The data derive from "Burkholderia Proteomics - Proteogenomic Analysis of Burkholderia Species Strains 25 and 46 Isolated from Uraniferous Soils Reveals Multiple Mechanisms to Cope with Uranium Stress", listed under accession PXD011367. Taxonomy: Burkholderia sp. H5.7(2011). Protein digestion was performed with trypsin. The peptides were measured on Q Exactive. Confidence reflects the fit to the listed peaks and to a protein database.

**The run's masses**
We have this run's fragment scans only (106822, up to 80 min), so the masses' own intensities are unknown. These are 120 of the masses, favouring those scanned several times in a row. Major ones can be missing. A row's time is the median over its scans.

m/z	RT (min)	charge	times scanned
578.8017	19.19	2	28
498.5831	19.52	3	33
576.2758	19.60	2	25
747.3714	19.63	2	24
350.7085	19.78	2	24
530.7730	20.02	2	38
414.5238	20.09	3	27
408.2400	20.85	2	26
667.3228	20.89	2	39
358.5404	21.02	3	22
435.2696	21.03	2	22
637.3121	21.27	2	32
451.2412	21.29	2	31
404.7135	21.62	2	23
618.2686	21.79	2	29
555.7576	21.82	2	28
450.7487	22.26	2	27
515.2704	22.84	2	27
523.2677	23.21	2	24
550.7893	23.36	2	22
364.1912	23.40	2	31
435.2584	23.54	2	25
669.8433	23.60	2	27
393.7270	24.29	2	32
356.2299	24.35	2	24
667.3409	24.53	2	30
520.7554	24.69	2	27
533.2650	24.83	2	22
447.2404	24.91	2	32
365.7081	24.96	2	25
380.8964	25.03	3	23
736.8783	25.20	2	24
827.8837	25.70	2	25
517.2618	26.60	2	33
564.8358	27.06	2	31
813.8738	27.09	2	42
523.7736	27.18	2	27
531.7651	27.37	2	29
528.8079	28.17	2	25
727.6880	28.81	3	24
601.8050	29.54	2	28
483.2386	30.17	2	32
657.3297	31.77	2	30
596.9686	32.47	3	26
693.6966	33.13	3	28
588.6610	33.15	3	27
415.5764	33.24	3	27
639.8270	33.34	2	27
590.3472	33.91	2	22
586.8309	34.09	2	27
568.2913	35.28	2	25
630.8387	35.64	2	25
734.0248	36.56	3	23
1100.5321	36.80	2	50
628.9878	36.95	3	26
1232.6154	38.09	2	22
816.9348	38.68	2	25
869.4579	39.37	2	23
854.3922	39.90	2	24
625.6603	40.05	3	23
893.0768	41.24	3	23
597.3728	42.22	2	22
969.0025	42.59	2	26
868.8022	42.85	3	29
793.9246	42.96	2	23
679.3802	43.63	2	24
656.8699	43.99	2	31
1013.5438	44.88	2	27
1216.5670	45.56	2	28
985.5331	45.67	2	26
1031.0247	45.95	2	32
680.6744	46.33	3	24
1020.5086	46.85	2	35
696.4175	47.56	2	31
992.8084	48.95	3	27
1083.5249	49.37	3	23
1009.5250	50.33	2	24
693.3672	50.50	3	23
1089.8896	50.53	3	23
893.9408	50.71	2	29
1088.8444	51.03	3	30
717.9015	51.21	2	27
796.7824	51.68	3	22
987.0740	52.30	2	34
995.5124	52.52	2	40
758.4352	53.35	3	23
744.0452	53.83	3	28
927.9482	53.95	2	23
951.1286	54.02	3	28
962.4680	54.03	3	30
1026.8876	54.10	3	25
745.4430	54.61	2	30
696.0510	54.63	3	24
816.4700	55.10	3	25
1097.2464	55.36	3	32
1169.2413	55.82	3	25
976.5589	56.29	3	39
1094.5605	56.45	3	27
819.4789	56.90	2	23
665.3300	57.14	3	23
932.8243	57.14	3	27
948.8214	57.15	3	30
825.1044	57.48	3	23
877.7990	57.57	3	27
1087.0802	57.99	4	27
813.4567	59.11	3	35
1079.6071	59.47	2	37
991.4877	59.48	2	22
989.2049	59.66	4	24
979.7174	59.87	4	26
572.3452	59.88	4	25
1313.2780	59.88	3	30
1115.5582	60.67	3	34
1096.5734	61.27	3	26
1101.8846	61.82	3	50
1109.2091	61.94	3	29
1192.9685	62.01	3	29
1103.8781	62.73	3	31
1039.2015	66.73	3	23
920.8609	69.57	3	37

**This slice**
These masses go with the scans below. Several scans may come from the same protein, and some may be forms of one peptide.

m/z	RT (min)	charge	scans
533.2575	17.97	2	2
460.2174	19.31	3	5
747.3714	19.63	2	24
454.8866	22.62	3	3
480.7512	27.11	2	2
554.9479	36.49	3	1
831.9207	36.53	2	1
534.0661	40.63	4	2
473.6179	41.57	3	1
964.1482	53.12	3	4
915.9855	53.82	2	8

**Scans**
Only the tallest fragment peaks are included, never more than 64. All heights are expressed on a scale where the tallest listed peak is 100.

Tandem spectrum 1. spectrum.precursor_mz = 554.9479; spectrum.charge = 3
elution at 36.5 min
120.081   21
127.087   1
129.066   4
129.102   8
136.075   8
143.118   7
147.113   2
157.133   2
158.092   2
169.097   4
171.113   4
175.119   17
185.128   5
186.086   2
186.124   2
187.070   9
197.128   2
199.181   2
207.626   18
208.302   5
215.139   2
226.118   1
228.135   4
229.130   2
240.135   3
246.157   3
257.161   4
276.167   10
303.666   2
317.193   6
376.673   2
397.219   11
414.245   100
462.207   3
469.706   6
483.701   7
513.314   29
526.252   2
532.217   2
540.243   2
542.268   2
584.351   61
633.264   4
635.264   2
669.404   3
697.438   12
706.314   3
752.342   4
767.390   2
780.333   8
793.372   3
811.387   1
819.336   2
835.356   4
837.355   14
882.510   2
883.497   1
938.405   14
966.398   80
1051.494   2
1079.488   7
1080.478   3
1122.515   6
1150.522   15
Annotation: y(1) +R at 175.119, y(2) +A at 246.157, y(3) +A at 317.193, y(4) +P at 414.245, y(4)++ at 207.626, y(5) +V at 513.314, y(5)++ at 257.161, y(6) +A at 584.351, y(7) +I at 697.438, y(9) +GE at 883.497, b(4) at 532.217, b(5) +T at 633.264, b(6) +F at 780.333, b(7) +G at 837.355, b(8) +E at 966.398, b(8)++ at 483.701, b(9) +I at 1079.488, b(9)++ at 540.243, b(10) +A at 1150.522, y(1)-NH3 at 158.092, y(2)-NH3 at 229.130, y(4)-NH3 at 397.219, a(6) at 752.342, a(8) at 938.405, a(9) at 1051.494, internal AV-CO at 143.118, internal IA-CO at 157.133, internal PA at 169.097, internal AV at 171.113, internal IA at 185.128, internal GE at 187.070, internal VP at 197.128, internal PAA at 240.135, imm F at 120.081
Candidate sequences:
* MERDTFGEIAVPAAR | almost certain, 99%
Source protein: Fumarate hydratase class II (fumC, A0A102KYT1, Burkholderia ubonensis)

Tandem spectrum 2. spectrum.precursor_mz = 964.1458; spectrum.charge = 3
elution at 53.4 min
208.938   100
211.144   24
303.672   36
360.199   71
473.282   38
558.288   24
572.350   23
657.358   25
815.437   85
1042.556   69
Annotation: y(3) +ANR at 360.199, y(4) +I at 473.282, y(5) +V at 572.350, y(7) +NE at 815.437, y(9) +NL at 1042.556, b(5) at 558.288, b(6) +V at 657.358, internal PL at 211.144
Candidate sequences:
* EFPLAVWQTGSGTQTNMNLNEVIANR | highly likely, 90%
Source protein: Fumarate hydratase class II (fumC, A0A102KYT1, Burkholderia ubonensis)

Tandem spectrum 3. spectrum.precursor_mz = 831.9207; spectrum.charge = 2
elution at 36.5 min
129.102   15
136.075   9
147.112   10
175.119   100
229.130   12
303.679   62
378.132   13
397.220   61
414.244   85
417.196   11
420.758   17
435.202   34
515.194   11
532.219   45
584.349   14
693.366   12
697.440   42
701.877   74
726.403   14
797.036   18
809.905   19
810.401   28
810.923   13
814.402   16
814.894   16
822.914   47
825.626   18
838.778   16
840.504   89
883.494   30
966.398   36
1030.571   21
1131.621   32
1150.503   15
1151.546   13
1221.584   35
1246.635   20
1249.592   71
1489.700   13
The same neutral mass as scan 1, in a different charge state and at about the same time. The peaks in common include scan 1's b(4), b(8), b(10), y(1), y(4), y(6), y(7) and y(9).
Annotation: y(1) +R at 175.119, y(4) +PAA at 414.244, y(6) +AV at 584.349, y(7) +I at 697.440, y(9) +GE at 883.494, y(10) +F at 1030.571, y(11) +T at 1131.621, y(12) +D at 1246.635, y(13)++ +R at 701.877, b(3) +MER at 417.196, b(4) +D at 532.219, b(8) at 966.398, b(10) +IA at 1150.503, b(11) +V at 1249.592, y(2)-NH3 at 229.130, y(4)-NH3 at 397.220, y(13)-NH3++ at 693.366, b(4)-NH3 at 515.194, p-H2O++ at 822.914
Candidate sequences:
* MERDTFGEIAVPAAR | almost certain, 99%
Source protein: Fumarate hydratase class II (fumC, A0A102KYT1, Burkholderia ubonensis)

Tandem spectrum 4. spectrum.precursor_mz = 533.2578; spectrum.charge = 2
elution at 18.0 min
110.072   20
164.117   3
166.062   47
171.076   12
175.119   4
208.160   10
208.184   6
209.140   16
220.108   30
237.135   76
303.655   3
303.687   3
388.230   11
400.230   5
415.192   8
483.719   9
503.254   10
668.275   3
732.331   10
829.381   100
Annotation: y(1) +R at 175.119, y(3) +VN at 388.230, y(4) +D at 503.254, y(6) +ND at 732.331, y(7) +P at 829.381, y(7)++ at 415.192, y(8)++ +H at 483.719, b(2) +VH at 237.135, a(2) at 209.140, imm H at 110.072
Candidate sequences:
* VHPNDDVNR | almost certain, 99%
Source protein: Fumarate hydratase class II (fumC, A0A102KYT1, Burkholderia ubonensis)

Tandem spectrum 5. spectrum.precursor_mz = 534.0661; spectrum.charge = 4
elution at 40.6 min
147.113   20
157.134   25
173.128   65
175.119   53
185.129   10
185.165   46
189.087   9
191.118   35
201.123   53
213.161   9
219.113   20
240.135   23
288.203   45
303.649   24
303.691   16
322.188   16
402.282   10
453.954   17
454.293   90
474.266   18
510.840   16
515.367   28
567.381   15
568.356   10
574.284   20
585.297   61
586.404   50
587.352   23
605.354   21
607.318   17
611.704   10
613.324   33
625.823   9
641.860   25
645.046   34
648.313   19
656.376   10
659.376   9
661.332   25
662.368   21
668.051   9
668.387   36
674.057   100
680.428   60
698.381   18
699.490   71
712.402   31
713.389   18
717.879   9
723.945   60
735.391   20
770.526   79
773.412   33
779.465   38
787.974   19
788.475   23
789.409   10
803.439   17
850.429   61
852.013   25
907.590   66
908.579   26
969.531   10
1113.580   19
Annotation: y(1) +R at 175.119, y(3) +VK at 402.282, y(4) +I at 515.367, y(5) +A at 586.404, y(6) +L at 699.490, y(7) +A at 770.526, y(8) +H at 907.590, y(8)++ at 454.293, y(9)++ +I at 510.840, y(10)++ +L at 567.381, y(12)++ +PE at 680.428, y(12)+++ at 453.954, y(13)++ +S at 723.945, y(14)++ +Q at 787.974, y(15)++ +K at 852.013, y(15)+++ at 568.356, y(17)+++ +TE at 645.046, y(18)+++ +S at 674.057, b(2) +IS at 201.123, b(10) at 1113.580, b(13)++ +IHA at 717.879, y(14)-NH3++ at 779.465, a(2) at 173.128, internal AL-CO at 157.134, internal AL at 185.129, internal IV-CO at 185.165, internal ST at 189.087, internal IV at 213.161, internal IHA at 322.188, y(14)++ isotope at 788.475
Candidate sequences:
* ISTEKQSPELIHALAIVKR | almost certain, 99%
Source protein: Fumarate hydratase class II (fumC, A0A102KYT1, Burkholderia ubonensis)
Likely also present: NKLNDLEDALQQAK/3 at m/z 533.95, with y(1) at 147.113, y(4) at 474.266, b(5) at 585.297, y(5) at 587.352, b(6) at 698.381, y(7) at 773.412

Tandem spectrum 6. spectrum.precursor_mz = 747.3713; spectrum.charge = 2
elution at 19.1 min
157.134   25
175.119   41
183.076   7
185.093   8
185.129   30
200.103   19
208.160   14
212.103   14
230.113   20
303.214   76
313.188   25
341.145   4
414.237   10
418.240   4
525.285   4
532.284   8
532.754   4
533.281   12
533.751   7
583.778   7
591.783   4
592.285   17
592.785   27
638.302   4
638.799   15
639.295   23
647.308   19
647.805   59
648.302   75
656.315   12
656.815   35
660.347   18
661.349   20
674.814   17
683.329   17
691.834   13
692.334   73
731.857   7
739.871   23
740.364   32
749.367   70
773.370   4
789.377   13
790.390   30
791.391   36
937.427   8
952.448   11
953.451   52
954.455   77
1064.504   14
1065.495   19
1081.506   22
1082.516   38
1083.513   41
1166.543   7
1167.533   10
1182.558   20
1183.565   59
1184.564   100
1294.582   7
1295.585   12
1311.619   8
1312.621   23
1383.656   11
Annotation: no ion series assigned
Candidate sequences: no peptide assigned

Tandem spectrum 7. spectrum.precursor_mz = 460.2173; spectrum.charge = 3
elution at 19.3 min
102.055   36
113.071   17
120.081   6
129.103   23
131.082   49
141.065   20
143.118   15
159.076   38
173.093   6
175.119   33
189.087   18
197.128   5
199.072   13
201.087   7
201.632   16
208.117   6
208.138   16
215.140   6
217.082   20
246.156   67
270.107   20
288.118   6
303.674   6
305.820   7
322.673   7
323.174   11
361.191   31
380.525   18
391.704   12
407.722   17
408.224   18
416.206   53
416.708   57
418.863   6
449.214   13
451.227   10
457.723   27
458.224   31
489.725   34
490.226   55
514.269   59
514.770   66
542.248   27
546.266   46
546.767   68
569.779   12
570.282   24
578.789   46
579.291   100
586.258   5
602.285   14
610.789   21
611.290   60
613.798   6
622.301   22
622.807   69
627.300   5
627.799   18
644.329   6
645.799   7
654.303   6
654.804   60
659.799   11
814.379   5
Annotation: y(1) +R at 175.119, y(2) +A at 246.156, y(8)++ at 416.206, y(9)++ +M(ox) at 489.725, y(10)++ +L at 546.266, y(11)++ +E at 610.789, y(12)++ +S at 654.303, b(2) +AS at 159.076, b(3) +E at 288.118, y(8)-NH3 at 814.379, y(9)-CH4SO++ at 457.723, y(10)-CH4SO++ at 514.269, y(11)-CH4SO++ at 578.789, y(12)-CH4SO++ at 622.301, b(2)-H2O at 141.065, b(3)-H2O at 270.107, a(2) at 131.082, imm E at 102.055, y(8)++ isotope at 416.708, y(9)-CH4SO++ isotope at 458.224, y(10)-CH4SO++ isotope at 514.770
Candidate sequences:
* ASELM(ox)GGERGEAR | almost certain, 99%
Source protein: Fumarate hydratase class II (fumC, A0A102KYT1, Burkholderia ubonensis)

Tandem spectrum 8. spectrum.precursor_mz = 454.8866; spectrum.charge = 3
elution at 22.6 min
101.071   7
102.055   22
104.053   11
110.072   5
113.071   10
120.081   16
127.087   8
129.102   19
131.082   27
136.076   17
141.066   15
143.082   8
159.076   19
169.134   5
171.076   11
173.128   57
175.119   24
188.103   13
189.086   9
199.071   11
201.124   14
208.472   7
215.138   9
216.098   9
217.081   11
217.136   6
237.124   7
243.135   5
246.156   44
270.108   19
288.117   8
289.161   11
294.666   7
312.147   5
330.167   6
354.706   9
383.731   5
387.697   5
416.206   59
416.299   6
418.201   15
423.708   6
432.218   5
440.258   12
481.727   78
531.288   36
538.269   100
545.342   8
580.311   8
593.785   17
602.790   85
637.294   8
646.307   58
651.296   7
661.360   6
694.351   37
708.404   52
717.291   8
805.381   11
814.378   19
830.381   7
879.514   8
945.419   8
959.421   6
Relative to scan 7, the neutral mass is about 15.99 Da lighter. Shared peaks include scan 7's b(2), b(3), y(1), y(2) and y(8)++. Shifted by that mass, divided by the ion's charge: scan 7's y(9)++ to 481.727, y(10)++ to 538.269, y(11)++ to 602.790, y(12)++ to 646.307.
Annotation: y(1) +R at 175.119, y(2) +A at 246.156, y(3)++ +E at 188.103, y(4) +G at 432.218, y(5)++ +R at 294.666, y(7)++ +GE at 387.697, y(8)++ +G at 416.206, y(9)++ +M at 481.727, y(10)++ +L at 538.269, y(11)++ +E at 602.790, y(12)++ +S at 646.307, b(2) +AS at 159.076, b(3) +E at 288.117, y(8)-NH3 at 814.378, y(9)-NH3 at 945.419, y(11)-H2O++ at 593.785, b(2)-H2O at 141.066, b(3)-H2O at 270.108, a(2) at 131.082, internal SE-CO at 189.086, internal SE-H2O at 199.071, internal EL-CO at 215.138, internal SE at 217.081, internal EL at 243.135, internal SEL at 330.167, imm E at 102.055, imm M at 104.053
Candidate sequences:
* ASELMGGERGEAR | almost certain, 99%
Source protein: Fumarate hydratase class II (fumC, A0A102KYT1, Burkholderia ubonensis)

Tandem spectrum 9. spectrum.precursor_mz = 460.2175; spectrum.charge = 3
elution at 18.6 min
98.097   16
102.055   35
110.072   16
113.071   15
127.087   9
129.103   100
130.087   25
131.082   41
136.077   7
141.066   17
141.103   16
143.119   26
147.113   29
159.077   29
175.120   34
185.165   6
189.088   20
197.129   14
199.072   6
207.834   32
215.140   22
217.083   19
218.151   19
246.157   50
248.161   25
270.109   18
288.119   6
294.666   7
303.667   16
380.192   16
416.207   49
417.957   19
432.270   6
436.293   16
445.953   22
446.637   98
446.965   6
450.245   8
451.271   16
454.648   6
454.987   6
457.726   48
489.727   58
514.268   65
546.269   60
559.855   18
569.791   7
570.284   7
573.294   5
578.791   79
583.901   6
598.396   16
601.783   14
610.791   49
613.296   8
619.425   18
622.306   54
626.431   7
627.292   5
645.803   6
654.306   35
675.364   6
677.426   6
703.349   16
The same precursor as scan 7. Recurring here: that scan's b(3), y(1), y(2), y(8)++, y(9)++, y(10)++, y(11)++ and y(12)++.
Annotation: y(1) +R at 175.120, y(2) +A at 246.157, y(5)++ +RGE at 294.666, y(8)++ +GGE at 416.207, y(9)++ +M(ox) at 489.727, y(10)++ +L at 546.269, y(11)++ +E at 610.791, y(12)++ +S at 654.306, b(2) +AS at 159.077, b(3) +E at 288.119, y(9)-CH4SO++ at 457.726, y(10)-CH4SO++ at 514.268, y(11)-CH4SO++ at 578.791, y(11)-H2O++ at 601.783, y(12)-CH4SO++ at 622.306, b(2)-H2O at 141.066, b(3)-H2O at 270.109, a(2) at 131.082, imm E at 102.055
Candidate sequences:
* ASELM(ox)GGERGEAR | almost certain, 99%
Source protein: Fumarate hydratase class II (fumC, A0A102KYT1, Burkholderia ubonensis)

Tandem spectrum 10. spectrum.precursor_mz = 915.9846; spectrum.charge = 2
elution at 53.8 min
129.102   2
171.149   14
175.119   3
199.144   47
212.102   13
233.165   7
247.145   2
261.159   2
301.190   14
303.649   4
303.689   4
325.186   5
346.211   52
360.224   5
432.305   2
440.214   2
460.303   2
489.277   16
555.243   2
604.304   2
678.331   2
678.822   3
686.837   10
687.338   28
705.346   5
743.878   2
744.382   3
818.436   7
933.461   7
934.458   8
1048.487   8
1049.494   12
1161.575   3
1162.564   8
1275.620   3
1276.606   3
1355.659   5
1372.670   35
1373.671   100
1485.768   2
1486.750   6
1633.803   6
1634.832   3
Annotation: y(1) +R at 175.119, y(4) +SIN at 489.277, y(5) +D at 604.304, y(6) +T at 705.346, y(7) +L at 818.436, y(8) +D at 933.461, y(9) +D at 1048.487, y(10) +L at 1161.575, y(11) +N at 1275.620, y(12) +P at 1372.670, y(12)++ at 686.837, b(2) +VV at 199.144, b(3) +F at 346.211, y(6)-H2O at 687.338, a(2) at 171.149, internal PN at 212.102, internal FL-CO at 233.165, internal VF at 247.145, internal FL at 261.159, internal LPN at 325.186, internal PNLD at 440.214, internal PNLDD at 555.243, y(8) isotope at 934.458
Candidate sequences:
* VVFLPNLDDLTDSINR | almost certain, 99%
Source protein: alanine transaminase (C5615_24845, A0A2S8IJN3, Burkholderia cepacia)

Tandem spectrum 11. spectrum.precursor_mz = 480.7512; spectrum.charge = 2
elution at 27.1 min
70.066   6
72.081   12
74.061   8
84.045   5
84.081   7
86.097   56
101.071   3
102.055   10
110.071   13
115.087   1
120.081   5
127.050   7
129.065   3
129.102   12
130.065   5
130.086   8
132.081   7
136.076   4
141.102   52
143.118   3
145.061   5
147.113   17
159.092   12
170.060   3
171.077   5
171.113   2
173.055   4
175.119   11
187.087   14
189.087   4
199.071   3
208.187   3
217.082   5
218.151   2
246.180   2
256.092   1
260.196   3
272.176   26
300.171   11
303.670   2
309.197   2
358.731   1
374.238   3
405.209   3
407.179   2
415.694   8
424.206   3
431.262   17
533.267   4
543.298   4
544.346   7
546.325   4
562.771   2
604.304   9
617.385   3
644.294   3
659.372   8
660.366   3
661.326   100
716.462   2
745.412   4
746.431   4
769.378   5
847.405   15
Annotation: y(1) +R at 175.119, y(3) +TE at 405.209, y(4) +Q at 533.267, y(5) +A at 604.304, y(6) +G at 661.326, y(7) +W at 847.405, y(7)++ at 424.206, b(2) +LW at 300.171, y(6)-NH3 at 644.294, y(7)-NH3++ at 415.694, a(2) at 272.176, internal GA at 129.065, imm T at 74.061, imm E-H2O at 84.045, imm L/I at 86.097, imm Q at 101.071, imm E at 102.055, imm W at 159.092
Candidate sequences:
* LWGAQTER | almost certain, 99%
Source protein: Fumarate hydratase class II (fumC, A0A102KYT1, Burkholderia ubonensis)

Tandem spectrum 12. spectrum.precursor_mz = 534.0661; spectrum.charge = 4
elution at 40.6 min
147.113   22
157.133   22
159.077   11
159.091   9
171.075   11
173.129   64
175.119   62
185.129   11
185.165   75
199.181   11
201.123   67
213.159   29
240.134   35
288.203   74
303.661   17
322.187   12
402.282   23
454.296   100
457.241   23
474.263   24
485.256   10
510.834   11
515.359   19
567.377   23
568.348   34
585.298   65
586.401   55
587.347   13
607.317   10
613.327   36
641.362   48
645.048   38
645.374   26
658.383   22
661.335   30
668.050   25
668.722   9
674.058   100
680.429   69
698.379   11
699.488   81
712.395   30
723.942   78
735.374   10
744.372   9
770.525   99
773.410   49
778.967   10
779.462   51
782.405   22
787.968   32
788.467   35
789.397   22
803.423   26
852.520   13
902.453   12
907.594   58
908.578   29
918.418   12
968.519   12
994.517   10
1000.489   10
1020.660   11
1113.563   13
The same precursor as scan 5 and at about the same time. Recurring here: scan 5's y(9)++, y(10)++, y(12)++, y(13)++, y(14)++, y(15)+++, y(17)+++ and y(18)+++.
Annotation: y(1) +R at 175.119, y(3) +VK at 402.282, y(4) +I at 515.359, y(5) +A at 586.401, y(6) +L at 699.488, y(7) +A at 770.525, y(8) +H at 907.594, y(8)++ at 454.296, y(9) +I at 1020.660, y(9)++ at 510.834, y(10)++ +L at 567.377, y(12)++ +PE at 680.429, y(13)++ +S at 723.942, y(14)++ +Q at 787.968, y(15)+++ +K at 568.348, y(17)+++ +TE at 645.048, y(18)+++ +S at 674.058, b(2) +IS at 201.123, b(9) at 1000.489, b(10) +L at 1113.563, y(14)-H2O++ at 778.967, y(14)-NH3++ at 779.462, a(2) at 173.129, internal AL-CO at 157.133, internal AL at 185.129, internal IV-CO at 185.165, internal IV at 213.159, internal IHA at 322.187, y(14)++ isotope at 788.467
Candidate sequences:
* ISTEKQSPELIHALAIVKR | almost certain, 99%
Source protein: Fumarate hydratase class II (fumC, A0A102KYT1, Burkholderia ubonensis)
Likely also present: NKLNDLEDALQQAK/3 at m/z 533.95, with y(1) at 147.113, y(4) at 474.263, b(5) at 585.298, y(5) at 587.347, y(6) at 658.383, b(6) at 698.379, y(7) at 773.410, y(8) at 902.453

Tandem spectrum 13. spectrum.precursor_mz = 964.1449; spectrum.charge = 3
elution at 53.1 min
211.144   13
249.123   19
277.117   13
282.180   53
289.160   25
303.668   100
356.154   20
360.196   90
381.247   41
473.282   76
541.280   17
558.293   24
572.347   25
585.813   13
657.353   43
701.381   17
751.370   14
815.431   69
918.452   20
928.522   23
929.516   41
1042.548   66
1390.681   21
Same precursor as scan 2 and at about the same time. Shared peaks include scan 2's b(5), b(6), y(3), y(4), y(5), y(7) and y(9).
Annotation: y(2) +NR at 289.160, y(3) +A at 360.196, y(4) +I at 473.282, y(5) +V at 572.347, y(6) +E at 701.381, y(7) +N at 815.431, y(8) +L at 928.522, y(9) +N at 1042.548, b(2) +EF at 277.117, b(5) +PLA at 558.293, b(6) +V at 657.353, b(3)-H2O at 356.154, a(2) at 249.123, internal PL at 211.144, internal PLA at 282.180, internal PLAV at 381.247
Candidate sequences:
* EFPLAVWQTGSGTQTNMNLNEVIANR | highly likely, 90%
Source protein: Fumarate hydratase class II (fumC, A0A102KYT1, Burkholderia ubonensis)

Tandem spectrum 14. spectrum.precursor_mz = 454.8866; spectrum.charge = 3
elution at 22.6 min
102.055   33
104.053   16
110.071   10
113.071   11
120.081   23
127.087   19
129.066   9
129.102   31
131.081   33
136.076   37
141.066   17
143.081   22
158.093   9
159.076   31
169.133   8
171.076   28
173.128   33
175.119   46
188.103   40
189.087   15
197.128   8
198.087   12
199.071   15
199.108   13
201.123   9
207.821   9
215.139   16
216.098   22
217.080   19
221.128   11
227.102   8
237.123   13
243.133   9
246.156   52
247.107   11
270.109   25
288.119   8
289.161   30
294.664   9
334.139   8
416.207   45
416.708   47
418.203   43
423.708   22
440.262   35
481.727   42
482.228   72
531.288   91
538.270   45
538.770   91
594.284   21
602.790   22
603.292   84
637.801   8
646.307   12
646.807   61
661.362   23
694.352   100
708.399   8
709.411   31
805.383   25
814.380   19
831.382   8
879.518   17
The same precursor as scan 8 and at about the same time. Shared peaks include scan 8's y(2), y(3)++, y(5)++, y(8)++, y(9)++, y(10)++, y(11)++ and y(12)++.
Annotation: y(1) +R at 175.119, y(2) +A at 246.156, y(3)++ +E at 188.103, y(5)++ +RG at 294.664, y(8)++ +GGE at 416.207, y(9)++ +M at 481.727, y(10)++ +L at 538.270, y(11)++ +E at 602.790, y(12)++ +S at 646.307, b(2) +AS at 159.076, b(3) +E at 288.119, y(1)-NH3 at 158.093, y(8)-NH3 at 814.380, b(2)-H2O at 141.066, b(3)-H2O at 270.109, a(2) at 131.081, imm E at 102.055, imm M at 104.053, y(8)++ isotope at 416.708
Candidate sequences:
* ASELMGGERGEAR | almost certain, 99%
Source protein: Fumarate hydratase class II (fumC, A0A102KYT1, Burkholderia ubonensis)

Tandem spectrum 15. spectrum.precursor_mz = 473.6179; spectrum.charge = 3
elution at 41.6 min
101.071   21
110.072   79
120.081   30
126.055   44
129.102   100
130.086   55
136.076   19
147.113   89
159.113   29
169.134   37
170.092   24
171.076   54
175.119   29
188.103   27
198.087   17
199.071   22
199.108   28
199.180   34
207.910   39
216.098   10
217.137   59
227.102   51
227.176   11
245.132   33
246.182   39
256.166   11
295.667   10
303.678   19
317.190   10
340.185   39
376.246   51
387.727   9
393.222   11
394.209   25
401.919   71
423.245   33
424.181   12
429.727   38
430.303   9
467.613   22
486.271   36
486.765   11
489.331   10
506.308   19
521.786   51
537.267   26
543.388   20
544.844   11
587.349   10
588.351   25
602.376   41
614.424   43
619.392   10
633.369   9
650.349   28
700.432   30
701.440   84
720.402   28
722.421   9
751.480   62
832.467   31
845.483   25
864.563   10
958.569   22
Annotation: y(1) +K at 147.113, y(2) +V at 246.182, y(4) +AI at 430.303, y(5) +L at 543.388, y(6) +A at 614.424, y(7) +H at 751.480, y(7)++ at 376.246, y(8) +I at 864.563, y(9)++ +L at 489.331, y(11)++ +PE at 602.376, y(11)+++ at 401.919, b(2) +QS at 216.098, y(1)-H2O at 129.102, y(1)-NH3 at 130.086, y(10)-H2O++ at 544.844, b(2)-H2O at 198.087, b(2)-NH3 at 199.071, b(4)-H2O at 424.181, b(5)-H2O at 537.267, b(6)-H2O at 650.349, b(7)-H2O++ at 394.209, b(8)-H2O++ at 429.727, b(9)-H2O++ at 486.271, b(9)-NH3++ at 486.765, b(10)-H2O++ at 521.786, a(1) at 101.071, a(2) at 188.103, p-H2O+++ at 467.613, internal PE-CO at 199.108, internal LI-CO at 199.180, internal PE at 227.102, internal LI at 227.176, internal ALA at 256.166, internal PEL at 340.185, internal HALA at 393.222, imm H at 110.072
Candidate sequences:
* QSPELIHALAIVK | almost certain, 99%
Source protein: Fumarate hydratase class II (fumC, A0A102KYT1, Burkholderia ubonensis)

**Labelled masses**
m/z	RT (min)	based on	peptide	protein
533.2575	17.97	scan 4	VHPNDDVNR	fumC
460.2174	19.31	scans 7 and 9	ASELM(ox)GGERGEAR	fumC
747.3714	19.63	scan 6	unlabelled	-
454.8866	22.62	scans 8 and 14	ASELMGGERGEAR	fumC
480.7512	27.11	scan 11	LWGAQTER	fumC
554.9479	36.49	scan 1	MERDTFGEIAVPAAR	fumC
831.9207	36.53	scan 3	MERDTFGEIAVPAAR	fumC
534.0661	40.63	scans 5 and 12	ISTEKQSPELIHALAIVKR	fumC
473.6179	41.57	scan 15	QSPELIHALAIVK	fumC
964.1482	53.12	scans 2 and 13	EFPLAVWQTGSGTQTNMNLNEVIANR	fumC
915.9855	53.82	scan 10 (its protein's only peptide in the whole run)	VVFLPNLDDLTDSINR	alanine transaminase (A0A2S8IJN3) (rests on one peptide)

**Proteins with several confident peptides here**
- Scans 1, 2, 3, 4, 5, 7, 8, 9, 11, 12, 13, 14 and 15: 7 peptides of Fumarate hydratase class II (fumC, A0A102KYT1, Burkholderia ubonensis). These scans cover residues 7-29, 36-54, 89-127 and 129-137 of its 464 residues.